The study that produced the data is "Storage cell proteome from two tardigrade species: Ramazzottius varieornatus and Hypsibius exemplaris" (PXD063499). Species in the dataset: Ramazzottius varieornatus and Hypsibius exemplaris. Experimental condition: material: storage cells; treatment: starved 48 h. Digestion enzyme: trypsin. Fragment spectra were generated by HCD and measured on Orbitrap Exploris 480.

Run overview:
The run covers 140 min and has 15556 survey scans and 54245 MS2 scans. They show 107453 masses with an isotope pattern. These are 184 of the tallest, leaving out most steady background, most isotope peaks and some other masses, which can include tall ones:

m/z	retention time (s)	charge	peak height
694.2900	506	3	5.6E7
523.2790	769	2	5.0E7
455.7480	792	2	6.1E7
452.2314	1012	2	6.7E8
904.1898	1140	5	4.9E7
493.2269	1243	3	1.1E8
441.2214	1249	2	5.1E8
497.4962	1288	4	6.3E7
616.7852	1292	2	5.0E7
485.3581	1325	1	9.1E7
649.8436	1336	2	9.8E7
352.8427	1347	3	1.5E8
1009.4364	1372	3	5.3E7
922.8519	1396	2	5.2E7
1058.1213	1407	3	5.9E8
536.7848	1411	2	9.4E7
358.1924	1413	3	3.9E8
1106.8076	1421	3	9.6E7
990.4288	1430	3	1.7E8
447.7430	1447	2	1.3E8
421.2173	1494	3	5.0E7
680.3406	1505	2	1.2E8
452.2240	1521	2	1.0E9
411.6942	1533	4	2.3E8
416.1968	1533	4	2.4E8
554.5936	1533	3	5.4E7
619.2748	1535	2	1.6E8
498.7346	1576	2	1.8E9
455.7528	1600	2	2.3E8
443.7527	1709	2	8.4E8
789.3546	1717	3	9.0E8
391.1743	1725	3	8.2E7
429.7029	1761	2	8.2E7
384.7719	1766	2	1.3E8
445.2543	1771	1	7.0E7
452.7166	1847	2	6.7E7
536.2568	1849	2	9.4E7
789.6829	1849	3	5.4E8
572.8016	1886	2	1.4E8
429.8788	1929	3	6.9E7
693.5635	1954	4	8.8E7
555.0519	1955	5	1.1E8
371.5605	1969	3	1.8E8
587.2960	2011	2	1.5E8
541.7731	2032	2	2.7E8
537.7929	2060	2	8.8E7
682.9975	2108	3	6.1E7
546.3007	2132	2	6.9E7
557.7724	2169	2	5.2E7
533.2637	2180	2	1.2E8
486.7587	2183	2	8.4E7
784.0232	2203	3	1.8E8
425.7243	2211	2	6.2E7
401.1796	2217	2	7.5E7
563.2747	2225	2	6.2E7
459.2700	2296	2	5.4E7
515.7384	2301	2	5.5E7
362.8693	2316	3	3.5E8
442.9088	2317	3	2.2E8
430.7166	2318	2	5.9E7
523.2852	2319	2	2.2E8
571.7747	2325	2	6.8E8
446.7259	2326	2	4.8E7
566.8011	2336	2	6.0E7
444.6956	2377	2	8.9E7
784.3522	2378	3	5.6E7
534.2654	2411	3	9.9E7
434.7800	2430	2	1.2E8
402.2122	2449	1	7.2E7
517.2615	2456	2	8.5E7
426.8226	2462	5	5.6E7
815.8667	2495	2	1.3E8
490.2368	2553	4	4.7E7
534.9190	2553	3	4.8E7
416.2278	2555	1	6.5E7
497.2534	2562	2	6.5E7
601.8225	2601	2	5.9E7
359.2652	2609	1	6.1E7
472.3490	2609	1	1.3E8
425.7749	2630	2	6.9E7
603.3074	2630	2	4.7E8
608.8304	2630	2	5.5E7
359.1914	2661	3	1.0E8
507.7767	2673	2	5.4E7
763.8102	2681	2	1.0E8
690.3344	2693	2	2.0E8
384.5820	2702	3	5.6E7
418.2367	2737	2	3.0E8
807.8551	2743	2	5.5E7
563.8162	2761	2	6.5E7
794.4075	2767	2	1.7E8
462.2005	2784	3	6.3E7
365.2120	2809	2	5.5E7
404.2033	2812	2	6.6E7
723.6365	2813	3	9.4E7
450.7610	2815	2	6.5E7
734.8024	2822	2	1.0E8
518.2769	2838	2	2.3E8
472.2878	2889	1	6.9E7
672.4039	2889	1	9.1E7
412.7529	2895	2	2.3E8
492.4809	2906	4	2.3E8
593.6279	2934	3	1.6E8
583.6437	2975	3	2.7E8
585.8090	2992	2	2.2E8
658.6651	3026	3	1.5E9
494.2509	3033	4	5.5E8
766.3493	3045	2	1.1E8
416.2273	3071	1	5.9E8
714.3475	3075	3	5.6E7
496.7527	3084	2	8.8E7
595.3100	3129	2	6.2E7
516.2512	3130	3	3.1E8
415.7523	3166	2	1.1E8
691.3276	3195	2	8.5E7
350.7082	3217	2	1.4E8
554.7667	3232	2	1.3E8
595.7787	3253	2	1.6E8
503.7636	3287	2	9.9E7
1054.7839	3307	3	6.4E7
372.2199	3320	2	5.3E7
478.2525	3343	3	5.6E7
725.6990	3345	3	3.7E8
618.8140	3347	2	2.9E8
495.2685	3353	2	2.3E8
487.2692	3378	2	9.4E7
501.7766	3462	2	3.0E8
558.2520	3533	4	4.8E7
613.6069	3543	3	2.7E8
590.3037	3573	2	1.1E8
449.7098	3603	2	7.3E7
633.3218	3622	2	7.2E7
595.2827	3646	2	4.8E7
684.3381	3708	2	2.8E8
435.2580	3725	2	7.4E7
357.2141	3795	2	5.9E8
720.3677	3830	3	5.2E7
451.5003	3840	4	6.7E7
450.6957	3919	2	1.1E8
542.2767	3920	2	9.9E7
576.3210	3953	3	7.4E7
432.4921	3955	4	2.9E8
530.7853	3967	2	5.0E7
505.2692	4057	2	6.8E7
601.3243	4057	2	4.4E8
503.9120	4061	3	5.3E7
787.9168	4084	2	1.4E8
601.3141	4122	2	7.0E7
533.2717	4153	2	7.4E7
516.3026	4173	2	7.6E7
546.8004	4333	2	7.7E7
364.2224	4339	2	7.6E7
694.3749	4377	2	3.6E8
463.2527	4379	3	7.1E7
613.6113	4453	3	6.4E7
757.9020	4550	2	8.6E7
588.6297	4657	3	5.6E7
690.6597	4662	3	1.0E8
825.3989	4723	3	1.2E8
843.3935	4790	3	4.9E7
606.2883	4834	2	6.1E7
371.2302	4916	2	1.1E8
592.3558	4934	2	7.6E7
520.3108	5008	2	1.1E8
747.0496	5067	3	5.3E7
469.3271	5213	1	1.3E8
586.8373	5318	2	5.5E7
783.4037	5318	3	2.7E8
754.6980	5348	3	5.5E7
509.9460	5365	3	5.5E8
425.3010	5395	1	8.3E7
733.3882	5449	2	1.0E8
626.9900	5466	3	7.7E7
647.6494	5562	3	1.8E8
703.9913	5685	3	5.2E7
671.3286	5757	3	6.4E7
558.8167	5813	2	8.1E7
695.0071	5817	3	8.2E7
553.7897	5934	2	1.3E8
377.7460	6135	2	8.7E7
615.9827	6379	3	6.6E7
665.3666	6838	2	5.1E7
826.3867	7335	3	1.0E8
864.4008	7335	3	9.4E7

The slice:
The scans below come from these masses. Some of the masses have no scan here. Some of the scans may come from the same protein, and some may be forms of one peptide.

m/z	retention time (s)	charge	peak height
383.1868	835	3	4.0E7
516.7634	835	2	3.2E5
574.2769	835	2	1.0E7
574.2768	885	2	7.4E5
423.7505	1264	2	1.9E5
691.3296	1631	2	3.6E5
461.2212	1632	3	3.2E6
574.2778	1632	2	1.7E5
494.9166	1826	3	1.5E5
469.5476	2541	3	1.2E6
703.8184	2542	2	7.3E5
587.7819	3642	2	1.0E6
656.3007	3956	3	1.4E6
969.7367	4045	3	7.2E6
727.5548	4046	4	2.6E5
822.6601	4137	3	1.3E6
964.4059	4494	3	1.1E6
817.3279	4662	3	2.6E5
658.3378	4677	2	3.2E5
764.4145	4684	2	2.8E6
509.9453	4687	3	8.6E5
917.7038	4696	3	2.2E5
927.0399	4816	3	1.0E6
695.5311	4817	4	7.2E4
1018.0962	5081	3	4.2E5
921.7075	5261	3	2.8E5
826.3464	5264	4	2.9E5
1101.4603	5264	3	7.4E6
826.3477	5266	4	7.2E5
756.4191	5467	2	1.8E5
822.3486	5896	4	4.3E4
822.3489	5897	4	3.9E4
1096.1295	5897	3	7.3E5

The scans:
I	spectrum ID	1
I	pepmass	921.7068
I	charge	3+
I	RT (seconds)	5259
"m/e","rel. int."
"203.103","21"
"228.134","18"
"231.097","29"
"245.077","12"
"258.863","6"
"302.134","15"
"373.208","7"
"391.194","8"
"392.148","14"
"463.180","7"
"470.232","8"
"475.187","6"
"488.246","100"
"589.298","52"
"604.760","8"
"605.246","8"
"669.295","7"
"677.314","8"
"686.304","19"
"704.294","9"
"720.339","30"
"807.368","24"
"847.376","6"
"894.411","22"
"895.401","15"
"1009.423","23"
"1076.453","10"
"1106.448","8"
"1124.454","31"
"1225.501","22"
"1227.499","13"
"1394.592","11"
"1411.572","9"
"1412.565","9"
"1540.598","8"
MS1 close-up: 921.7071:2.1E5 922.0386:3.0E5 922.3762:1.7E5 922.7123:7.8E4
Identified fragments:
a2	203.103
int(VQ)	228.134
b2	231.097
int(DE)	245.077
b3	302.134
y3	391.194
int(DEF)	392.148
int(FEDA)	463.180
y4-H2O	470.232
y4	488.246
y5	589.298
b6	605.246
b7-H2O	686.304
y6	720.339
y7	807.368
y8	894.411
y9	1009.423
b10	1076.453
y10-H2O	1106.448
y10	1124.454
y11	1225.501
y13	1411.572
y13 isotope	1412.565
y14	1540.598
Best hit: TEATDSVQDEFEDATDDSSMTPSER
Chance of being right: 99%
Source protein: Uncharacterized protein (RvY_09625-1, A0A1D1VA16)

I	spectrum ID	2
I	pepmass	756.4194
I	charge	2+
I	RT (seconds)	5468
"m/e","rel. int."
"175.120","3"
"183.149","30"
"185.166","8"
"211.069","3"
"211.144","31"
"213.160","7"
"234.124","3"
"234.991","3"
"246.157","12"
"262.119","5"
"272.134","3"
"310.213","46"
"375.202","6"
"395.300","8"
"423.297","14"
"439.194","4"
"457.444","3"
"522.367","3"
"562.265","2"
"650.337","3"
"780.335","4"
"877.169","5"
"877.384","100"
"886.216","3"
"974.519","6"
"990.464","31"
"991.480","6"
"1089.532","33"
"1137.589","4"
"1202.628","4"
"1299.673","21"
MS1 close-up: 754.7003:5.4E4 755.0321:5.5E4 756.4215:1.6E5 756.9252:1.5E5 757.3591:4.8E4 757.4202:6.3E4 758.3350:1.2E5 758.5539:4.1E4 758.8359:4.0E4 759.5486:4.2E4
Identified fragments:
y1	175.120
int(PI-CO)	183.149
a2	185.166
int(PI)	211.144
b2	213.160
y2	246.157
b3	310.213
a4	395.300
b4	423.297
y8++	439.194
b5	522.367
y5	562.265
y12++	650.337
y7	780.335
y8	877.384
y9	990.464
y10	1089.532
y11	1202.628
y12	1299.673
Best hit: LVPIVLPMSSNDAR
Chance of being right: 99%
Source protein: Uncharacterized protein (RvY_09625-1, A0A1D1VA16)

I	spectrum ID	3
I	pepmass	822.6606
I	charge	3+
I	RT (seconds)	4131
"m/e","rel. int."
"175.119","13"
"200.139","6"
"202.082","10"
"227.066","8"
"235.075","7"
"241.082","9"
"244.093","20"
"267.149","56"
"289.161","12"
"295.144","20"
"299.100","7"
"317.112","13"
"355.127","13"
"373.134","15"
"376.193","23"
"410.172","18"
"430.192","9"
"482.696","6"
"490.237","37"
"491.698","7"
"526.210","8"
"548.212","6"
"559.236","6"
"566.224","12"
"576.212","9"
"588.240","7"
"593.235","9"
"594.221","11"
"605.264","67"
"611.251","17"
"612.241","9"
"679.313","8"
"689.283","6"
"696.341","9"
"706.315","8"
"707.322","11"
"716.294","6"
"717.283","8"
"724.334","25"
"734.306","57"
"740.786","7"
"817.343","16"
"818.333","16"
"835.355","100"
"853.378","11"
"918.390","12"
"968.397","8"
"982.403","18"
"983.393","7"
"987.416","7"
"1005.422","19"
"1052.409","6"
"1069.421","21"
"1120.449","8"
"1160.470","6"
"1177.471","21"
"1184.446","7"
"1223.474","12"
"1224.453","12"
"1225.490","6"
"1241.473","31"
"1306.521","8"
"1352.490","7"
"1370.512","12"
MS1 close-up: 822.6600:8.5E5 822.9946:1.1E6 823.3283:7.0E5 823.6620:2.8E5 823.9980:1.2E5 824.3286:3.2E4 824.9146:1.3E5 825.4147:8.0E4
Identified fragments:
y1	175.119
int(SN)	202.082
int(SM(+15.99))	235.075
int(DQ)	244.093
a2	267.149
y2	289.161
b2	295.144
int(DSN-H2O)	299.100
int(DSN)	317.112
int(EDQ-H2O)	355.127
int(EDQ)	373.134
y3	376.193
b3	410.172
int(DSNI)	430.192
y8-H2O++	482.696
y4	490.237
y8++	491.698
y9-H2O++	526.210
y5-NH3	588.240
b5-H2O	593.235
b5-NH3	594.221
y5	605.264
b5	611.251
b6-H2O	706.315
y6-H2O	716.294
y6-NH3	717.283
b6	724.334
y6	734.306
y13-H2O++	740.786
y7-H2O	817.343
y7-NH3	818.333
y7	835.355
b7	853.378
y8-CH4SO	918.390
b8	968.397
y9-CH4SO	1005.422
y9	1069.421
y10-CH4SO	1120.449
y11-CH4SO	1177.471
y10	1184.446
y11-NH3	1224.453
b10	1225.490
y11	1241.473
y12-CH4SO	1306.521
y12-H2O	1352.490
y12	1370.512
Best hit: FFDSNIEDQEGDSM(+15.99)TEDNSNR
Chance of being right: 99%
Source protein: Uncharacterized protein (RvY_09625-1, A0A1D1VA16)

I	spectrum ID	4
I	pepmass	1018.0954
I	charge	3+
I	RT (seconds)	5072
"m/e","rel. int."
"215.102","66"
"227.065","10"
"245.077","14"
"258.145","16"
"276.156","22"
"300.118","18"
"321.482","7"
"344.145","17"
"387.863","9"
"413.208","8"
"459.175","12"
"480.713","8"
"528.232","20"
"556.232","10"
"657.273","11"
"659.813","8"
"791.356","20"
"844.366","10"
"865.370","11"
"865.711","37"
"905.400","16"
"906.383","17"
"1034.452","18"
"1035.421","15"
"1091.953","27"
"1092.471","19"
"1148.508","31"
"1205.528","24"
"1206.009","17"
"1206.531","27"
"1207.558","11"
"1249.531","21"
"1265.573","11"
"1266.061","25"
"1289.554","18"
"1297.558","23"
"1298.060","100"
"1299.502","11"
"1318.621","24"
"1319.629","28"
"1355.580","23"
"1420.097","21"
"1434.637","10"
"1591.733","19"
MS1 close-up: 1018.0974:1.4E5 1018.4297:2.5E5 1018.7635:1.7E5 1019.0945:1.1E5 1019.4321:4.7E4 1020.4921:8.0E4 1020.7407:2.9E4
Identified fragments:
b2	215.102
y2-H2O	258.145
y2	276.156
int(DPS)	300.118
b3	344.145
b4	459.175
a5	528.232
b5	556.232
int(PSDLDE)	657.273
y11++	659.813
y6	791.356
y16++	905.400
y7	906.383
y8	1035.421
y9	1148.508
y10	1205.528
y10 isotope	1206.531
y23++	1297.558
y11	1318.621
y11 isotope	1319.629
y14	1591.733
Best hit: DVEDPSDLDEQAM(+15.99)SADLGLEDERDDEK
Chance of being right: 99%
Source protein: Uncharacterized protein (RvY_09625-1, A0A1D1VA16)

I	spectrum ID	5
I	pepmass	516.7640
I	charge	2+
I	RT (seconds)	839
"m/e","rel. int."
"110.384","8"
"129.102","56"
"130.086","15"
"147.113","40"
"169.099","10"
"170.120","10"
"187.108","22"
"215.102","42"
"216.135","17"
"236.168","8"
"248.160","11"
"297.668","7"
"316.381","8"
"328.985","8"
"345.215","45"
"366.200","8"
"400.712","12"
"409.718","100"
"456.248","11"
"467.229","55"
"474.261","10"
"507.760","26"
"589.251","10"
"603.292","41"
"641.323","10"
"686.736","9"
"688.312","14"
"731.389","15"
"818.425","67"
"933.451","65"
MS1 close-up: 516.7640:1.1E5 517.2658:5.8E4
Identified fragments:
y1-H2O	129.102
y1-NH3	130.086
y1	147.113
a2	187.108
b2	215.102
int(SK)	216.135
y2	248.160
y3	345.215
y6++	366.200
y7-H2O++	400.712
y7++	409.718
y4-H2O	456.248
y8++	467.229
y4	474.261
precursor-H2O++	507.760
y5	603.292
b6	688.312
y6	731.389
y7	818.425
y8	933.451
Best hit: VDSKEEPTK
Chance of being right: 99%
Source protein: Uncharacterized protein (RvY_09625-1, A0A1D1VA16)

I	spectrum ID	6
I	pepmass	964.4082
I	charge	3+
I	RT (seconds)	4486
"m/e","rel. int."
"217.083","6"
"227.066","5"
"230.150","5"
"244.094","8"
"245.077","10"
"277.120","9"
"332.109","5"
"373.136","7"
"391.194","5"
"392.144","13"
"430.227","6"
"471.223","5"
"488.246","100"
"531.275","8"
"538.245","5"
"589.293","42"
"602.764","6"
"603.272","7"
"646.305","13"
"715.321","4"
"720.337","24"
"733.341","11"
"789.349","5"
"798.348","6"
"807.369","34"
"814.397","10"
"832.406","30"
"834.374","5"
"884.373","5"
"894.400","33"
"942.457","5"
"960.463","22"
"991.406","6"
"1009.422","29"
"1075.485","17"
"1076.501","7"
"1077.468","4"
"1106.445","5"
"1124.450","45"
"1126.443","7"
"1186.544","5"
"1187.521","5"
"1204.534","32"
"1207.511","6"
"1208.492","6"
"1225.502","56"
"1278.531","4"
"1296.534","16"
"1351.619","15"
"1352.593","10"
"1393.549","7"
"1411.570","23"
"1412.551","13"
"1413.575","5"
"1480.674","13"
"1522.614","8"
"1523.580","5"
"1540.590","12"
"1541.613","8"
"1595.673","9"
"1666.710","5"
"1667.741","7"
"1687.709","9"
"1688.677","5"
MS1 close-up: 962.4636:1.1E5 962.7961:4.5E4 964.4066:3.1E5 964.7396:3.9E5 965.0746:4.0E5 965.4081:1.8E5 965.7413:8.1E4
Against scan 1, this peptide measures about 128.10 Da heavier. Recurring here: that scan's y6, y7, y8, y9, y10, y11, y13 and y14. Shifted by that mass: that scan's b3 to 430.227 (b4 here), b6 to 733.341 (b7 here), b10 to 1204.534 (b11 here).
Identified fragments:
int(TD)	217.083
int(DE-H2O)	227.066
b2	230.150
int(QD)	244.094
int(DE)	245.077
int(EF)	277.120
int(TDD)	332.109
int(QDE)	373.136
y3	391.194
int(DEF)	392.144
b4	430.227
y4-NH3	471.223
y4	488.246
b5	531.275
b10++	538.245
y5	589.293
b11++	602.764
b6	646.305
b7-H2O	715.321
y6	720.337
b7	733.341
y7-H2O	789.349
b14++	798.348
y7	807.369
b8-H2O	814.397
b8	832.406
b16++	884.373
y8	894.400
b9-H2O	942.457
b9	960.463
y9-H2O	991.406
y9	1009.422
b10	1075.485
y10-H2O	1106.445
y10	1124.450
b11-NH3	1187.521
b11	1204.534
y11-NH3	1208.492
y11	1225.502
y12-H2O	1278.531
y12	1296.534
b12	1351.619
y13-H2O	1393.549
y13	1411.570
y14-H2O	1522.614
y14-NH3	1523.580
y14	1540.590
b14	1595.673
b15	1666.710
Best hit: KTEATDSVQDEFEDATDDSSMTPSER
Chance of being right: 99%
Source protein: Uncharacterized protein (RvY_09625-1, A0A1D1VA16)

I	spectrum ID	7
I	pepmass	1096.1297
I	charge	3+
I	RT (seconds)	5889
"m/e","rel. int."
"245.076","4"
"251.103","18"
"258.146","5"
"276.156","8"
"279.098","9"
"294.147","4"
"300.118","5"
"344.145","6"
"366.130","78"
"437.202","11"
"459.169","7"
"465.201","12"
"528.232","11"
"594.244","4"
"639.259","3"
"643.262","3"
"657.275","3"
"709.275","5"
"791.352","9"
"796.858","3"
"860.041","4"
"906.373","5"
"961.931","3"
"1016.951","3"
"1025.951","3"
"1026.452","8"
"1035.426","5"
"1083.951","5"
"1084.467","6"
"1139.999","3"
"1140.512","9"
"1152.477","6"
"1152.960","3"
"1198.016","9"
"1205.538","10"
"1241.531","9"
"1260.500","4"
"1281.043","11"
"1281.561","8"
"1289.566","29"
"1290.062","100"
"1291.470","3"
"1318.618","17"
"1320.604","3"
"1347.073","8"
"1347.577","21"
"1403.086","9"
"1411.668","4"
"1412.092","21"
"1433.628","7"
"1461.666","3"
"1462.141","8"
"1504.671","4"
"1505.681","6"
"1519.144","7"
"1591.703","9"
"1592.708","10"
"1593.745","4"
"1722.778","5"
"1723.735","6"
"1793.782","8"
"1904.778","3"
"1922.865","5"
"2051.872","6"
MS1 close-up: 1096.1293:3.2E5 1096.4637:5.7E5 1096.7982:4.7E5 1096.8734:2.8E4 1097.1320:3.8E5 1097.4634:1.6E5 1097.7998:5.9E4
Compared with scan 4, this peptide measures about 234.10 Da heavier. Recurring here: scan 4's y2, y6, y7, y8, y10, y11 and y14.
Identified fragments:
int(ED)	245.076
b2	251.103
y2-H2O	258.146
y2	276.156
int(YD)	279.098
int(DPS)	300.118
int(DVE)	344.145
b3	366.130
a4	437.202
b4	465.201
int(PSDLD)	528.232
b5	594.244
int(PSDLDE)	657.275
b6	709.275
y6	791.352
y7	906.373
y18-H2O++	1016.951
y18++	1025.951
y18++ isotope	1026.452
y8	1035.426
y20++	1139.999
y10	1205.538
y23-NH3++	1281.043
y23++	1289.566
y11	1318.618
y24++	1347.073
y24++ isotope	1347.577
y25-NH3++	1403.086
y12	1433.628
y13	1504.671
y13 isotope	1505.681
y14	1591.703
y14 isotope	1592.708
y15	1722.778
y16	1793.782
Best hit: SYDVEDPSDLDEQAMSADLGLEDERDDEK
Chance of being right: 99%
Source protein: Uncharacterized protein (RvY_09625-1, A0A1D1VA16)

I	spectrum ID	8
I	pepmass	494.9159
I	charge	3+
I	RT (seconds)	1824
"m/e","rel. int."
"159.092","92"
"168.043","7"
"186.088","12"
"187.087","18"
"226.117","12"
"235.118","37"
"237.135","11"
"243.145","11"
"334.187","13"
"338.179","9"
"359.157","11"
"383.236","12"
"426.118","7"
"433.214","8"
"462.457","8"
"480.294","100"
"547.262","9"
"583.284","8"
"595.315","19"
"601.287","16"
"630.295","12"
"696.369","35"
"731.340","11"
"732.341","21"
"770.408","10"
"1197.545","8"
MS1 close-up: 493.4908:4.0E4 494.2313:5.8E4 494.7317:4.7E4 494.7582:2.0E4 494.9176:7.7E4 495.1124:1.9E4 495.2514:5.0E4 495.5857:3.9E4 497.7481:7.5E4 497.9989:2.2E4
Identified fragments:
W immonium	159.092
b2-NH3	226.117
int(PH)	235.118
int(HV)	237.135
b2	243.145
int(PHV)	334.187
int(PSSS)	359.157
y3	383.236
y7-NH3++	433.214
y4	480.294
b6-H2O	583.284
y5	595.315
b6	601.287
y6	696.369
Best hit: KNPSSSWTDPHVK
Chance of being right: 98%
Source protein: Uncharacterized protein (RvY_09625-1, A0A1D1VA16)

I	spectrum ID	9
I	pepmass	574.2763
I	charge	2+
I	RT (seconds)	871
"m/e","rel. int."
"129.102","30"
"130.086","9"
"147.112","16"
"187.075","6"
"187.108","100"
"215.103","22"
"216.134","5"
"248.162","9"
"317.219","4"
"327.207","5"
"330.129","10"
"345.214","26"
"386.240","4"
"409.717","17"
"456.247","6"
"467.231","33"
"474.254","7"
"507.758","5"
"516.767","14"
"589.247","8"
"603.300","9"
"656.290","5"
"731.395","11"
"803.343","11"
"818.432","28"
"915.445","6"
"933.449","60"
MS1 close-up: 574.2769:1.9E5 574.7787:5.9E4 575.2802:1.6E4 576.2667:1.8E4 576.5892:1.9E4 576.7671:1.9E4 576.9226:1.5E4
Against scan 5, this peptide measures about 115.02 Da heavier. The peaks in common include that scan's y3, y4, y5, y6, y7, y7++, y8 and y8++. Moved by the same mass: scan 5's b2 to 330.129 (b3 here), b6 to 803.343 (b7 here).
Identified fragments:
y1-H2O	129.102
y1-NH3	130.086
y1	147.112
a2	187.108
b2	215.103
int(SK)	216.134
y2	248.162
y3-H2O	327.207
b3	330.129
y3	345.214
y7++	409.717
y4-H2O	456.247
y8++	467.231
y4	474.254
y9-H2O++	507.758
y9++	516.767
y5	603.300
b6-H2O	656.290
y6	731.395
b7	803.343
y7	818.432
y8-H2O	915.445
y8	933.449
Best hit: DVDSKEEPTK
Chance of being right: 99%
Source protein: Uncharacterized protein (RvY_09625-1, A0A1D1VA16)

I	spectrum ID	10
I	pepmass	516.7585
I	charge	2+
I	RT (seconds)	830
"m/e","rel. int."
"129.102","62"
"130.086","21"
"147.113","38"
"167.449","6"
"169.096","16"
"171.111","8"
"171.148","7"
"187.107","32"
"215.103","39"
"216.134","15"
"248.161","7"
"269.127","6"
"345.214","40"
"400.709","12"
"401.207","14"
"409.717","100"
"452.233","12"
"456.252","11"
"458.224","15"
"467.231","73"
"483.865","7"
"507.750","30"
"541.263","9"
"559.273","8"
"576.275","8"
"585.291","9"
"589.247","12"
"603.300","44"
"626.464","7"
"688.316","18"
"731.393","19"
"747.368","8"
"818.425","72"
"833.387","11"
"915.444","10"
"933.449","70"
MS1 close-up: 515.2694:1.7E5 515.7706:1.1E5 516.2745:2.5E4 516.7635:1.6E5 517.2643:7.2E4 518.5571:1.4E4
The same precursor as scan 5 and at about the same time. The peaks in common include scan 5's y2, y3, y5, y6, y7, y7++, y8 and y8++.
Identified fragments:
y1-H2O	129.102
y1-NH3	130.086
y1	147.113
a2	187.107
b2	215.103
int(SK)	216.134
y2	248.161
y3	345.214
y7-H2O++	400.709
y7-NH3++	401.207
y7++	409.717
y8-H2O++	458.224
y8++	467.231
b5-H2O	541.263
b5	559.273
y5-H2O	585.291
y5	603.300
b6	688.316
y6	731.393
y7	818.425
y8-H2O	915.444
y8	933.449
Best hit: VDSKEEPTK
Chance of being right: 90%
Source protein: Uncharacterized protein (RvY_09625-1, A0A1D1VA16)

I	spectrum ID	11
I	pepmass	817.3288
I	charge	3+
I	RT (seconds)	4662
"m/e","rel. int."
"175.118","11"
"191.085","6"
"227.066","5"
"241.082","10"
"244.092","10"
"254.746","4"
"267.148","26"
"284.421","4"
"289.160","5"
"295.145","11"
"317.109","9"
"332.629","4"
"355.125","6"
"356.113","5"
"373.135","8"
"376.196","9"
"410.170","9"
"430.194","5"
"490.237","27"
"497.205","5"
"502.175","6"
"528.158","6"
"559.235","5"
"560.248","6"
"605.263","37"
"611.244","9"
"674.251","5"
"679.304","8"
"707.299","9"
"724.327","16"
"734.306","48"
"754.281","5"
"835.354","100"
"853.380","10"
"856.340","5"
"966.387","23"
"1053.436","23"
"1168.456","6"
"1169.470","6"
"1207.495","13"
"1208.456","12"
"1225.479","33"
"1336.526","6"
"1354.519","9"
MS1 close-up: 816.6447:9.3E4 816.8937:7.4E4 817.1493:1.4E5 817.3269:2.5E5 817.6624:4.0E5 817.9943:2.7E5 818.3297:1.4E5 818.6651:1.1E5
Against scan 3, this peptide measures about 16.00 Da lighter. Shared peaks include scan 3's b10, y1, y2, y3, y4, y5, y6 and y7. Shifted by that mass: scan 3's y9 to 1053.436, y10 to 1168.456, y12 to 1354.519.
Identified fragments:
y1	175.118
int(DQ)	244.092
a2	267.148
y2	289.160
b2	295.145
int(DSN)	317.109
int(EDQ-H2O)	355.125
int(EDQ)	373.135
y3	376.196
b3	410.170
int(DSNI)	430.194
y4	490.237
b4	497.205
int(EDQE)	502.175
y5	605.263
b5	611.244
b6-NH3	707.299
b6	724.327
y6	734.306
y7	835.354
b7	853.380
y8	966.387
y9	1053.436
y10	1168.456
y10 isotope	1169.470
b10-H2O	1207.495
b10-NH3	1208.456
b10	1225.479
y12-H2O	1336.526
y12	1354.519
Best hit: FFDSNIEDQEGDSMTEDNSNR
Chance of being right: 99%
Source protein: Uncharacterized protein (RvY_09625-1, A0A1D1VA16)

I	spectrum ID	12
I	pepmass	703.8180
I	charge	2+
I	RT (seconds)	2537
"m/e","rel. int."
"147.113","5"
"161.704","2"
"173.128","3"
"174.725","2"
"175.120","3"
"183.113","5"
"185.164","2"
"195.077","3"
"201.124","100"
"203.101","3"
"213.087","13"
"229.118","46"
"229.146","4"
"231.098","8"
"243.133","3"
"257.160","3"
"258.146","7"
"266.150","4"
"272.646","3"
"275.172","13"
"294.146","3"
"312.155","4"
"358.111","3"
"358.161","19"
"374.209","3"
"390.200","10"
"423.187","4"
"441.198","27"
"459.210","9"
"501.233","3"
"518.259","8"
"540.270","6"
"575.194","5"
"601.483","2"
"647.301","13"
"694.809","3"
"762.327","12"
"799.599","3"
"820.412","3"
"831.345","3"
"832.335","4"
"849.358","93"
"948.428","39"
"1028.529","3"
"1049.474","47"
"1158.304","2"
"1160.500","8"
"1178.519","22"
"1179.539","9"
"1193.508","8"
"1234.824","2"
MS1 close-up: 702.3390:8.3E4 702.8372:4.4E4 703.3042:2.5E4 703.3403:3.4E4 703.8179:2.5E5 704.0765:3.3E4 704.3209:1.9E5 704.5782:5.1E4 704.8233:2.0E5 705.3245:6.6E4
Identified fragments:
y1	147.113
a2	201.124
int(ET-CO)	203.101
int(ET-H2O)	213.087
b2	229.118
int(ET)	231.098
int(LE)	243.133
y2-H2O	257.160
y2-NH3	258.146
y2	275.172
b3	358.161
y3	390.200
b4-H2O	441.198
b4	459.210
y4-NH3	501.233
y4	518.259
b5-H2O	540.270
y5	647.301
precursor-H2O++	694.809
y6	762.327
y7-H2O	831.345
y7-NH3	832.335
y7	849.358
y8	948.428
y9	1049.474
y10-H2O	1160.500
y10	1178.519
Best hit: DLETVSDEQDQK
Chance of being right: 99%
Source protein: Uncharacterized protein (RvY_09625-1, A0A1D1VA16)

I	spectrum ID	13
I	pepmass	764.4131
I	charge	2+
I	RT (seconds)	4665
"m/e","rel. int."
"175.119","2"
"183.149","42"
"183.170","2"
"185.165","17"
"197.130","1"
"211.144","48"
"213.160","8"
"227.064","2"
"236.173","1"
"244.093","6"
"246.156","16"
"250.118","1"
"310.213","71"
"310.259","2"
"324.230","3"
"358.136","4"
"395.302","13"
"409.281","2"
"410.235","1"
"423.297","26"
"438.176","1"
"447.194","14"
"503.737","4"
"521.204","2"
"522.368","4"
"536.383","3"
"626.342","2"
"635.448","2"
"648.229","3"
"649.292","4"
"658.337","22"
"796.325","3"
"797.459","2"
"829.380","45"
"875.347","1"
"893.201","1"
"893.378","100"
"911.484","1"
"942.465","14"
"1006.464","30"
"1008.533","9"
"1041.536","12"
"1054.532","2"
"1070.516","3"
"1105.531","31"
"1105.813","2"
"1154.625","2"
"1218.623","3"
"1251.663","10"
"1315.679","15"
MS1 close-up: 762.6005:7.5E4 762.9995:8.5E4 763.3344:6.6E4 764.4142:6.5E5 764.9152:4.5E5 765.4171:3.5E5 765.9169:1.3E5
Against scan 2, the neutral mass is about 15.99 Da heavier. Recurring here: that scan's b2, b3, b4, b5, y1 and y2. Moved by the same mass, divided by the ion's charge: that scan's y7 to 796.325, y8 to 893.378, y8++ to 447.194, y9 to 1006.464, y10 to 1105.531.
Identified fragments:
y1	175.119
int(PI-CO)	183.149
a2	185.165
int(VP)	197.130
int(PI)	211.144
b2	213.160
y2	246.156
b3	310.213
a4	395.302
int(VPIV)	409.281
b4	423.297
y8++	447.194
y9++	503.737
b5	522.368
y12-CH4SO++	626.342
b6	635.448
int(PM(+15.99)SSND)	648.229
y6	649.292
y12++	658.337
y7	796.325
y8-CH4SO	829.380
y8	893.378
y9-CH4SO	942.465
y9	1006.464
y10-CH4SO	1041.536
y10	1105.531
y11-CH4SO	1154.625
y11	1218.623
y12-CH4SO	1251.663
y12	1315.679
Best hit: LVPIVLPM(+15.99)SSNDAR
Chance of being right: 99%
Source protein: Uncharacterized protein (RvY_09625-1, A0A1D1VA16)

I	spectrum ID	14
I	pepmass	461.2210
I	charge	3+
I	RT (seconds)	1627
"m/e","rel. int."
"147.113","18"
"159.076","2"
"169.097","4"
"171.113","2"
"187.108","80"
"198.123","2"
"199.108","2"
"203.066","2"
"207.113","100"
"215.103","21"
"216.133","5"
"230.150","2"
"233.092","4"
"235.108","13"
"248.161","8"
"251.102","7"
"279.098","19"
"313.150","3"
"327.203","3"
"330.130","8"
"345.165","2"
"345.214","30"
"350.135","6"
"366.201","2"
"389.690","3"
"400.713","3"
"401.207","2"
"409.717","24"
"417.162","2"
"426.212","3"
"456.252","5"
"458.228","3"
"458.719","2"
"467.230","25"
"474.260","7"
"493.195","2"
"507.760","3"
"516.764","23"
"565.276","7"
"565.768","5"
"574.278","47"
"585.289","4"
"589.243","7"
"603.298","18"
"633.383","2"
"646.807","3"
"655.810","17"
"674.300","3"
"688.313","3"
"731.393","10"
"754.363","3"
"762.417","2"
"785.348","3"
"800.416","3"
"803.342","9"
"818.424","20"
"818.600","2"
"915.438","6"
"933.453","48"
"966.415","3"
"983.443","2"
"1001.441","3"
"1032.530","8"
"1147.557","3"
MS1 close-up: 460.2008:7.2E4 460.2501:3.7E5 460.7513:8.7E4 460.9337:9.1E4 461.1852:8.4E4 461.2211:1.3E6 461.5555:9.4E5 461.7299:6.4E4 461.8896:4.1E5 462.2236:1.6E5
Relative to scan 9, the neutral mass is about 234.10 Da heavier. The peaks in common include scan 9's y4, y5, y6, y7, y7++, y8, y8++ and y9++.
Identified fragments:
y1	147.113
int(PT-CO)	171.113
int(DV-CO)	187.108
int(SK-H2O)	198.123
int(PT)	199.108
int(DS)	203.066
a2	207.113
int(DV)	215.103
int(SK)	216.133
y2-H2O	230.150
b2	235.108
y2	248.161
int(YD-CO)	251.102
int(YD)	279.098
y3-H2O	327.203
int(DVD)	330.130
y3	345.214
b3	350.135
y6++	366.201
y7-H2O++	400.713
y7-NH3++	401.207
y7++	409.717
int(DVDS)	417.162
y8-H2O++	458.228
y8-NH3++	458.719
y8++	467.230
y4	474.260
int(YDVD)	493.195
y9-H2O++	507.760
y9++	516.764
y10-H2O++	565.276
y10-NH3++	565.768
y10++	574.278
y5-H2O	585.289
y5	603.298
y11-H2O++	646.807
y11++	655.810
y6	731.393
y7-H2O	800.416
y7	818.424
y8-H2O	915.438
y8	933.453
y9	1032.530
y10	1147.557
Best hit: AYDVDSKEEPTK
Chance of being right: 99%
Source protein: Uncharacterized protein (RvY_09625-1, A0A1D1VA16)

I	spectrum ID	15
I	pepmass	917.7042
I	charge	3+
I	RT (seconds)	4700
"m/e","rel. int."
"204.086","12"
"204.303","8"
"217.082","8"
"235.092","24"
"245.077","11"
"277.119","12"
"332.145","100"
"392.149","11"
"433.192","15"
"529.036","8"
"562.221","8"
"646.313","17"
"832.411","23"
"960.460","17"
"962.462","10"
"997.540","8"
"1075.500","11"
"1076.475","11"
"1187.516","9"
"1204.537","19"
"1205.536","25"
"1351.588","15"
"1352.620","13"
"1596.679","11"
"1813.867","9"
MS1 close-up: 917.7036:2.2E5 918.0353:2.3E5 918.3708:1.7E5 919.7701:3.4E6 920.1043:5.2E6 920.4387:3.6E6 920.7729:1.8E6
Relative to scan 6, the neutral mass is about 140.11 Da lighter. Recurring here: that scan's b6, b8, b9, b10 and b11.
Identified fragments:
y2-H2O	217.082
y2	235.092
int(DE)	245.077
int(EF)	277.119
y3	332.145
y4	433.192
y5-H2O	562.221
b6	646.313
b8	832.411
b9	960.460
b10	1075.500
b11-NH3	1187.516
b11	1204.537
b11 isotope	1205.536
b12	1351.588
Best hit: KTEATDSVQDEFEDATDDSSM(+15.99)TPSE
Chance of being right: 90%
Source protein: Uncharacterized protein (RvY_09625-1, A0A1D1VA16)

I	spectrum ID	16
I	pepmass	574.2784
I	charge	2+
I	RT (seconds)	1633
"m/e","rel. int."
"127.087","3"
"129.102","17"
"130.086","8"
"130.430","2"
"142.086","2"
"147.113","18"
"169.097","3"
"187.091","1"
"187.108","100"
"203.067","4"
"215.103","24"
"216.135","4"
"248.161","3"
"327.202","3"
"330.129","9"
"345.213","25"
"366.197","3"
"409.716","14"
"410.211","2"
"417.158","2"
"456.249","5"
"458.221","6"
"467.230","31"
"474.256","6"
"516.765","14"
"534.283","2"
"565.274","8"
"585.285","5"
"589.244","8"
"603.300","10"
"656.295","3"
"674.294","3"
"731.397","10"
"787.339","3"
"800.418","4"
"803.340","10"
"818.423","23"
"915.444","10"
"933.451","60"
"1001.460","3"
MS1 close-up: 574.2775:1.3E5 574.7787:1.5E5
The same precursor as scan 9, but 13 min later. Recurring here: that scan's y4, y5, y6, y7, y7++, y8, y8++ and y9++.
Identified fragments:
y1-H2O	129.102
y1-NH3	130.086
y1	147.113
a2	187.108
int(DS)	203.067
b2	215.103
int(SK)	216.135
y2	248.161
y3-H2O	327.202
b3	330.129
y3	345.213
y6++	366.197
y7++	409.716
b4	417.158
y4-H2O	456.249
y8-H2O++	458.221
y8++	467.230
y4	474.256
y9++	516.765
precursor-H2O++	565.274
y5-H2O	585.285
y5	603.300
b6-H2O	656.295
b6	674.294
y6	731.397
y7-H2O	800.418
b7	803.340
y7	818.423
y8-H2O	915.444
y8	933.451
Best hit: DVDSKEEPTK
Chance of being right: 99%
Source protein: Uncharacterized protein (RvY_09625-1, A0A1D1VA16)

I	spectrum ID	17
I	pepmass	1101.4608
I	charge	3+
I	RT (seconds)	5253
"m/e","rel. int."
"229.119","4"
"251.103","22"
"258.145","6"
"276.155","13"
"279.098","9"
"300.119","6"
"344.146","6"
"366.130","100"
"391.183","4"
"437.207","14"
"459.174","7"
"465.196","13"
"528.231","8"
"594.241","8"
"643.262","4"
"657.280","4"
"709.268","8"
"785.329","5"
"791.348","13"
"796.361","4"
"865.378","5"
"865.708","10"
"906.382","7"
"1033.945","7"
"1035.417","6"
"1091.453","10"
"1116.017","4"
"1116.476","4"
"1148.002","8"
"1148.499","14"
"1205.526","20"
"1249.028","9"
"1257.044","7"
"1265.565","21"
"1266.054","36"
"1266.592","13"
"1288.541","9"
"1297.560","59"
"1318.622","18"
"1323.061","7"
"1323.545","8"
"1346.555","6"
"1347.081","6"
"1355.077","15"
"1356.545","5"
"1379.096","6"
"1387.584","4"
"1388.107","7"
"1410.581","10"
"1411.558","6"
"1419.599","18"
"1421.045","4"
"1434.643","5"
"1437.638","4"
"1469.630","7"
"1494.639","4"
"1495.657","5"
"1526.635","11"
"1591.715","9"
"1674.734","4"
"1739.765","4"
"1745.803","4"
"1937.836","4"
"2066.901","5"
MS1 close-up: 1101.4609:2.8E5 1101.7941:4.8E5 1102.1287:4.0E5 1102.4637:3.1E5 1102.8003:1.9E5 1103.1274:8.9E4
Against scan 7, this peptide measures about 15.99 Da heavier. Shared peaks include that scan's b6, y2, y6, y7, y8, y10, y11 and y14. Shifted by that mass, divided by the ion's charge: that scan's y18++ to 1033.945, y20++ to 1148.002, y23++ to 1297.560, y24++ to 1355.077.
Identified fragments:
int(VE)	229.119
b2	251.103
y2-H2O	258.145
y2	276.155
int(YD)	279.098
int(DPS)	300.119
int(DVE)	344.146
b3	366.130
y3	391.183
int(DVED)	459.174
b4	465.196
int(PSDLD)	528.231
b5	594.241
b6	709.268
y6	791.348
y14++	796.361
y7	906.382
y18++	1033.945
y8	1035.417
y19++	1091.453
y20++	1148.002
y9	1148.499
y10	1205.526
y22++	1249.028
y23-CH4SO++	1265.565
y23-H2O++	1288.541
y23++	1297.560
y11	1318.622
y24-NH3++	1346.555
y24++	1355.077
y25-CH4SO++	1387.584
y25-H2O++	1410.581
y25++	1419.599
y27-CH4SO++	1494.639
y27++	1526.635
y14	1591.715
y17	1937.836
y18	2066.901
Best hit: SYDVEDPSDLDEQAM(+15.99)SADLGLEDERDDEK
Chance of being right: 99%
Source protein: Uncharacterized protein (RvY_09625-1, A0A1D1VA16)

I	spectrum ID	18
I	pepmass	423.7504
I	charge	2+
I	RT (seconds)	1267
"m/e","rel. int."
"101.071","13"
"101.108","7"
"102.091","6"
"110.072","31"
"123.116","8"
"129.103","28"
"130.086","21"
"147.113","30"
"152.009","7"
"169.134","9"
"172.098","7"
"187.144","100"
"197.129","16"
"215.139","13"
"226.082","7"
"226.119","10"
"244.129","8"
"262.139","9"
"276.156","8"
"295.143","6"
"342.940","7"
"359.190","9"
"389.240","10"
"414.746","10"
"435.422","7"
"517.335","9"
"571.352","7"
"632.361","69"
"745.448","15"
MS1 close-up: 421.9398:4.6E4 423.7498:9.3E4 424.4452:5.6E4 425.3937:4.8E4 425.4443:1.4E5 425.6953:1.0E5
Identified fragments:
K immonium	101.108
y1-H2O	129.103
y1-NH3	130.086
y1	147.113
a2	187.144
b2-H2O	197.129
b2	215.139
int(DK)	244.129
y2	276.156
y3	389.240
precursor-H2O++	414.746
y4	517.335
y5	632.361
y6	745.448
Best hit: TLDKLEK
Chance of being right: 95%
Source protein: Uncharacterized protein (RvY_09625-1, A0A1D1VA16)

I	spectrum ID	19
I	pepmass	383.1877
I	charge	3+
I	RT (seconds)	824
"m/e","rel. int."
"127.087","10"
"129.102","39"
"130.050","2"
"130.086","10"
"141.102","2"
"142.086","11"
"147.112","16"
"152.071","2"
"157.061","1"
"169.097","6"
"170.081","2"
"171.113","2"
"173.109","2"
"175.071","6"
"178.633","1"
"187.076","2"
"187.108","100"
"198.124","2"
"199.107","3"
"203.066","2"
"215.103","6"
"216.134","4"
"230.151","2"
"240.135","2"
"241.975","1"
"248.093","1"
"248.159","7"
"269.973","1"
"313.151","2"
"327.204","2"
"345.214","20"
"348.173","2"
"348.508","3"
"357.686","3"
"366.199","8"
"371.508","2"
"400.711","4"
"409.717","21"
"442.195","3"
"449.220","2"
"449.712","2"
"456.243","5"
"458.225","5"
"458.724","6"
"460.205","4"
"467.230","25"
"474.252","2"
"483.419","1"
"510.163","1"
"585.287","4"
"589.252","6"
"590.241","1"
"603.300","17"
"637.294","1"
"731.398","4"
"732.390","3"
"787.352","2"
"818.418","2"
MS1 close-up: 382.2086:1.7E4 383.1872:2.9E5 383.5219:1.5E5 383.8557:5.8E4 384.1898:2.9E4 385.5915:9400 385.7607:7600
Same neutral mass as scan 16, in a different charge state, but 13 min earlier. Shared peaks include scan 16's y3, y4, y5, y6, y6++, y7, y7++ and y8++.
Identified fragments:
y1-H2O	129.102
y1-NH3	130.086
y1	147.112
int(PT-CO)	171.113
y3++	173.109
int(DS-CO)	175.071
a2	187.108
int(SK-H2O)	198.124
int(PT)	199.107
int(DS)	203.066
b2	215.103
int(SK)	216.134
y2-H2O	230.151
y2	248.159
y3-H2O	327.204
y3	345.214
y6-NH3++	357.686
y6++	366.199
y7-H2O++	400.711
y7++	409.717
b8-NH3++	442.195
y4-H2O	456.243
y8-H2O++	458.225
y8-NH3++	458.724
int(DSKE)	460.205
y8++	467.230
y4	474.252
y5-H2O	585.287
y5	603.300
y6	731.398
y7	818.418
Best hit: DVDSKEEPTK
Chance of being right: 99%
Source protein: Uncharacterized protein (RvY_09625-1, A0A1D1VA16)

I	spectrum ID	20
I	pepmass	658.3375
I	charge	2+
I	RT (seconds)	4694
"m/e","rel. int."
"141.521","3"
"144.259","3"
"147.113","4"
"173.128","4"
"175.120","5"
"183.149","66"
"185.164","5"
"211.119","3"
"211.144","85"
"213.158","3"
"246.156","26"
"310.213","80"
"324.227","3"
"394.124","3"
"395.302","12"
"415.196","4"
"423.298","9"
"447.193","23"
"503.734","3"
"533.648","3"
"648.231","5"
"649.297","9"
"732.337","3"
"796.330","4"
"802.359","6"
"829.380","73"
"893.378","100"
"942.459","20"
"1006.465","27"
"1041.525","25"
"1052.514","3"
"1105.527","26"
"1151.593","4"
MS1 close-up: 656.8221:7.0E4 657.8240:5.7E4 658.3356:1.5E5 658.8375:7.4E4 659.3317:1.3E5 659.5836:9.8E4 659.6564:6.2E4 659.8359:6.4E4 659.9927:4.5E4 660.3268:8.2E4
Relative to scan 13, the neutral mass is about 212.15 Da lighter. Recurring here: that scan's y2, y6, y7, y8, y8++, y9, y9++ and y10. Moved by the same mass: that scan's b4 to 211.144 (b2 here), b5 to 310.213 (b3 here), b6 to 423.298 (b4 here).
Identified fragments:
y1	175.120
a2	183.149
int(IV-CO)	185.164
b2	211.144
int(IV)	213.158
y2	246.156
b3	310.213
a4	395.302
y8-CH4SO++	415.196
b4	423.298
y8++	447.193
y9++	503.734
int(PM(+15.99)SSND)	648.231
y6	649.297
y7	796.330
y8-CH4SO	829.380
y8	893.378
y9-CH4SO	942.459
y9	1006.465
b10-H2O	1052.514
y10	1105.527
Best hit: PIVLPM(+15.99)SSNDAR
Chance of being right: 99%
Source protein: Uncharacterized protein (RvY_09625-1, A0A1D1VA16)

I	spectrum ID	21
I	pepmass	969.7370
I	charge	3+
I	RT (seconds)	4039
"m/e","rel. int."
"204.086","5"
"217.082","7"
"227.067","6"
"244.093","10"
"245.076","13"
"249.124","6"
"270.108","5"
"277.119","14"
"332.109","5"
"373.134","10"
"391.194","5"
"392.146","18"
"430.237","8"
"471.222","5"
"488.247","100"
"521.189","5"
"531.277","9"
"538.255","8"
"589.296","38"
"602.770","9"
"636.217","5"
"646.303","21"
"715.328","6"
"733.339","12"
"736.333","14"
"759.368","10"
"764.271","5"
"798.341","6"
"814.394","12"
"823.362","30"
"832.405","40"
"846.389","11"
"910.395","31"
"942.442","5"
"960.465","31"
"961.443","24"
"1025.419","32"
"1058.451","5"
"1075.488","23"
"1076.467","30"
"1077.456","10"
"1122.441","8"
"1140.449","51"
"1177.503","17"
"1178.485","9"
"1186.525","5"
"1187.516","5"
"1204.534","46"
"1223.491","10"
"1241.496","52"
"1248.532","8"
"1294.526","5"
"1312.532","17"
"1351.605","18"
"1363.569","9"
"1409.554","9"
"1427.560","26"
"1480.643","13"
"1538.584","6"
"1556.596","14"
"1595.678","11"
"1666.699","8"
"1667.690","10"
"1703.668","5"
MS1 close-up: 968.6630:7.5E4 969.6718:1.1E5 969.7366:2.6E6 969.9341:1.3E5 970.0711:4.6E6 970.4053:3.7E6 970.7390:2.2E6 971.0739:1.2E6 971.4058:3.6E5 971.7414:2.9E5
Compared with scan 6, the neutral mass is about 15.99 Da heavier. The peaks in common include that scan's b11++, b12, b14, b14++, b15, y3, y4 and y5. Shifted by that mass: that scan's y6 to 736.333, y7 to 823.362, y8 to 910.395, y9 to 1025.419, y10 to 1140.449.
Identified fragments:
int(TD)	217.082
int(DE-H2O)	227.067
int(QD)	244.093
int(DE)	245.076
int(EF-CO)	249.124
int(EF)	277.119
int(TDD)	332.109
int(QDE)	373.134
y3	391.194
int(DEF)	392.146
y4-NH3	471.222
y4	488.247
int(DEFE)	521.189
b5	531.277
b10++	538.255
y5	589.296
b11++	602.770
b6	646.303
b7-H2O	715.328
b7	733.339
y6	736.333
y7-CH4SO	759.368
b14++	798.341
b8-H2O	814.394
y7	823.362
b8	832.405
y8	910.395
b9-H2O	942.442
b9	960.465
y9	1025.419
b10	1075.488
y10-H2O	1122.441
y10	1140.449
y11-CH4SO	1177.503
b11-H2O	1186.525
b11-NH3	1187.516
b11	1204.534
y11-H2O	1223.491
y11	1241.496
y12-CH4SO	1248.532
y12-H2O	1294.526
y12	1312.532
b12	1351.605
y13-CH4SO	1363.569
y13-H2O	1409.554
y13	1427.560
b13	1480.643
y14-H2O	1538.584
y14	1556.596
b14	1595.678
b15	1666.699
b15 isotope	1667.690
y15	1703.668
Best hit: KTEATDSVQDEFEDATDDSSM(+15.99)TPSER
Chance of being right: 99%
Source protein: Uncharacterized protein (RvY_09625-1, A0A1D1VA16)

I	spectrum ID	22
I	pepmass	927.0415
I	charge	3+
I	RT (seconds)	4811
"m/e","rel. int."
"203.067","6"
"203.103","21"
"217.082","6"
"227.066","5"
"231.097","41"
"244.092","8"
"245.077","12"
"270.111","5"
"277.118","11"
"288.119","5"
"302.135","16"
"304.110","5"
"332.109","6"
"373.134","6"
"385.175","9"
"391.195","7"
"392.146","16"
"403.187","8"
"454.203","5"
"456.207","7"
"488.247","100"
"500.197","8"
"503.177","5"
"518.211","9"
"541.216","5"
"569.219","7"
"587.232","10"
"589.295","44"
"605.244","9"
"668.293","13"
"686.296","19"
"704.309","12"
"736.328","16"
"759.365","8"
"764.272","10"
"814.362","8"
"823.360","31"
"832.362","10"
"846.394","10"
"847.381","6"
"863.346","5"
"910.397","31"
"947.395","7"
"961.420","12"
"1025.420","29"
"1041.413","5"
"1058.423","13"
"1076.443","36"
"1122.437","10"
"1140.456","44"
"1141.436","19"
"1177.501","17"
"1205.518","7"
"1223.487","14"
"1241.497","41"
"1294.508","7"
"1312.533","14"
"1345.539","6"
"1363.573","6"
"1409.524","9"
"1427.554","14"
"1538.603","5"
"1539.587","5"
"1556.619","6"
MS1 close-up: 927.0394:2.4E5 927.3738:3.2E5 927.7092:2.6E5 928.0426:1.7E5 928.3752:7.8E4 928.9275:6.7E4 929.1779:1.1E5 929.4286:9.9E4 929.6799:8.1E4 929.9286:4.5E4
Relative to scan 1, the neutral mass is about 16.00 Da heavier. Recurring here: scan 1's b2, b3, b6, b10, y3, y4 and y5. Moved by the same mass: that scan's y6 to 736.328, y7 to 823.360, y8 to 910.397, y9 to 1025.420, y10 to 1140.456.
Identified fragments:
int(DS)	203.067
a2	203.103
int(TD)	217.082
int(DE-H2O)	227.066
b2	231.097
int(QD)	244.092
int(DE)	245.077
int(ATD-H2O)	270.111
int(EF)	277.118
int(ATD)	288.119
b3	302.135
int(TDD)	332.109
int(QDE)	373.134
b4-H2O	385.175
y3	391.195
int(DEF)	392.146
b4	403.187
y4	488.247
b5-H2O	500.197
b5	518.211
b6-H2O	587.232
y5	589.295
b6	605.244
b7-H2O	686.296
b7	704.309
y6	736.328
y7-CH4SO	759.365
b8-H2O	814.362
y7	823.360
b8	832.362
y8-CH4SO	846.394
y8	910.397
b9	947.395
y9-CH4SO	961.420
y9	1025.420
b10-H2O	1058.423
b10	1076.443
y10-H2O	1122.437
y10	1140.456
y11-CH4SO	1177.501
b11-H2O	1205.518
b11	1223.487
y11	1241.497
y12-H2O	1294.508
y12	1312.533
y13-H2O	1409.524
y13	1427.554
b14	1538.603
y14-NH3	1539.587
y14	1556.619
Best hit: TEATDSVQDEFEDATDDSSM(+15.99)TPSER
Chance of being right: 99%
Source protein: Uncharacterized protein (RvY_09625-1, A0A1D1VA16)

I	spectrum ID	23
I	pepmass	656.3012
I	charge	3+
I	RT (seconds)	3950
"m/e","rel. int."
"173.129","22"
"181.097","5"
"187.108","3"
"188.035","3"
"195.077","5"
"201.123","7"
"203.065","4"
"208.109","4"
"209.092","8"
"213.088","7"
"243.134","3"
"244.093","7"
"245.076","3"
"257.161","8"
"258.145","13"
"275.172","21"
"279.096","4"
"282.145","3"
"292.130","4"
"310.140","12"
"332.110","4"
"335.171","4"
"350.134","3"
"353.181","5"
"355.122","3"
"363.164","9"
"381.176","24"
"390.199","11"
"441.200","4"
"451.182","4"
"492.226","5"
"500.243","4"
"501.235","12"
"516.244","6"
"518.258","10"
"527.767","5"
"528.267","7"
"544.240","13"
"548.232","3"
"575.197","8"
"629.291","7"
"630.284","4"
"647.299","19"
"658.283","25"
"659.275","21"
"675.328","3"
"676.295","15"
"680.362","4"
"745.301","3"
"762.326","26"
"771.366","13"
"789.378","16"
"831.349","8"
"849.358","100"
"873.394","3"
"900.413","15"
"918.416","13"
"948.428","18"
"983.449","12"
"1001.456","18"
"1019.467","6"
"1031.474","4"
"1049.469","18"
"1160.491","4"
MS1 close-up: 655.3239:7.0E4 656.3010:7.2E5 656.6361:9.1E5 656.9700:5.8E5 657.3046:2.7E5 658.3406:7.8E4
Against scan 12, this peptide measures about 560.26 Da heavier. Recurring here: that scan's y2, y3, y4, y5, y6, y7, y8 and y9. Moved by the same mass: scan 12's b2 to 789.378 (b7 here), b3 to 918.416 (b8 here), b4 to 1019.467 (b9 here).
Identified fragments:
int(TV-CO)	173.129
int(VS)	187.108
int(TV)	201.123
int(SD)	203.065
b2-H2O	208.109
b2-NH3	209.092
int(LE)	243.134
int(QD)	244.093
int(DE)	245.076
y2-H2O	257.161
y2-NH3	258.145
y2	275.172
int(YD)	279.096
b3-NH3	310.140
int(SDE)	332.110
int(AYD)	350.134
b4-NH3	381.176
y3	390.199
int(TAYD)	451.182
y4-H2O	500.243
y4-NH3	501.235
y4	518.258
b5-NH3	544.240
int(PTAYD)	548.232
y5-H2O	629.291
y5	647.299
b6-H2O	658.283
b6	676.295
y6-NH3	745.301
y6	762.326
b7-H2O	771.366
b7	789.378
y7-H2O	831.349
y7	849.358
b8-H2O	900.413
b8	918.416
y8	948.428
b9-H2O	1001.456
b9	1019.467
y9	1049.469
Best hit: QPTAYDLETVSDEQDQK
Chance of being right: 99%
Source protein: Uncharacterized protein (RvY_09625-1, A0A1D1VA16)

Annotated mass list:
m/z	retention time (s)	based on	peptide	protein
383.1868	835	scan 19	DVDSKEEPTK	Uncharacterized protein (A0A1D1VA16)
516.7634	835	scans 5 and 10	VDSKEEPTK	Uncharacterized protein (A0A1D1VA16)
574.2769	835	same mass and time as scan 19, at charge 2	DVDSKEEPTK	Uncharacterized protein (A0A1D1VA16)
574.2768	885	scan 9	DVDSKEEPTK	Uncharacterized protein (A0A1D1VA16)
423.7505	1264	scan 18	TLDKLEK	Uncharacterized protein (A0A1D1VA16)
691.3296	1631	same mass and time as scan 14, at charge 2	AYDVDSKEEPTK	Uncharacterized protein (A0A1D1VA16)
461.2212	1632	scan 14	AYDVDSKEEPTK	Uncharacterized protein (A0A1D1VA16)
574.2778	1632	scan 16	DVDSKEEPTK	Uncharacterized protein (A0A1D1VA16)
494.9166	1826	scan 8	KNPSSSWTDPHVK	Uncharacterized protein (A0A1D1VA16)
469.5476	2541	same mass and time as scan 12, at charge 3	DLETVSDEQDQK	Uncharacterized protein (A0A1D1VA16)
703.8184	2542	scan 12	DLETVSDEQDQK	Uncharacterized protein (A0A1D1VA16)
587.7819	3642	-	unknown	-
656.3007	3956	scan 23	QPTAYDLETVSDEQDQK	Uncharacterized protein (A0A1D1VA16)
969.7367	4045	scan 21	KTEATDSVQDEFEDATDDSSM(+15.99)TPSER	Uncharacterized protein (A0A1D1VA16)
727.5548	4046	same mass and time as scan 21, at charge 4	KTEATDSVQDEFEDATDDSSM(+15.99)TPSER	Uncharacterized protein (A0A1D1VA16)
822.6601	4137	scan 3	FFDSNIEDQEGDSM(+15.99)TEDNSNR	Uncharacterized protein (A0A1D1VA16)
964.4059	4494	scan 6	KTEATDSVQDEFEDATDDSSMTPSER	Uncharacterized protein (A0A1D1VA16)
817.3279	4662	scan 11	FFDSNIEDQEGDSMTEDNSNR	Uncharacterized protein (A0A1D1VA16)
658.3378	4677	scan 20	PIVLPM(+15.99)SSNDAR	Uncharacterized protein (A0A1D1VA16)
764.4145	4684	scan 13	LVPIVLPM(+15.99)SSNDAR	Uncharacterized protein (A0A1D1VA16)
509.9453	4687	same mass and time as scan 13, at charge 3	LVPIVLPM(+15.99)SSNDAR	Uncharacterized protein (A0A1D1VA16)
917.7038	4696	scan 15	KTEATDSVQDEFEDATDDSSM(+15.99)TPSE	Uncharacterized protein (A0A1D1VA16)
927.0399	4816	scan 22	TEATDSVQDEFEDATDDSSM(+15.99)TPSER	Uncharacterized protein (A0A1D1VA16)
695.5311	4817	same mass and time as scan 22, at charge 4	TEATDSVQDEFEDATDDSSM(+15.99)TPSER	Uncharacterized protein (A0A1D1VA16)
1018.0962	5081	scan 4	DVEDPSDLDEQAM(+15.99)SADLGLEDERDDEK	Uncharacterized protein (A0A1D1VA16)
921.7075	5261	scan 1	TEATDSVQDEFEDATDDSSMTPSER	Uncharacterized protein (A0A1D1VA16)
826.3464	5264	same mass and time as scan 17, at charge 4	SYDVEDPSDLDEQAM(+15.99)SADLGLEDERDDEK	Uncharacterized protein (A0A1D1VA16)
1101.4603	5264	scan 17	SYDVEDPSDLDEQAM(+15.99)SADLGLEDERDDEK	Uncharacterized protein (A0A1D1VA16)
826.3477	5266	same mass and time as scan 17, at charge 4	SYDVEDPSDLDEQAM(+15.99)SADLGLEDERDDEK	Uncharacterized protein (A0A1D1VA16)
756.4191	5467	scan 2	LVPIVLPMSSNDAR	Uncharacterized protein (A0A1D1VA16)
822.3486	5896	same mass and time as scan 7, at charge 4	SYDVEDPSDLDEQAMSADLGLEDERDDEK	Uncharacterized protein (A0A1D1VA16)
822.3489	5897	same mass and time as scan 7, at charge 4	SYDVEDPSDLDEQAMSADLGLEDERDDEK	Uncharacterized protein (A0A1D1VA16)
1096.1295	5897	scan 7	SYDVEDPSDLDEQAMSADLGLEDERDDEK	Uncharacterized protein (A0A1D1VA16)

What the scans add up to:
- Scans 1, 2, 3, 4, 5, 6, 7, 8, 9, 10, 11, 12, 13, 14, 15, 16, 17, 18, 19, 20, 21, 22 and 23: 15 peptides of Uncharacterized protein (RvY_09625-1, A0A1D1VA16). These scans cover residues 45-56, 61-106, 113-158, 175-195 and 268-281 of its 293 residues.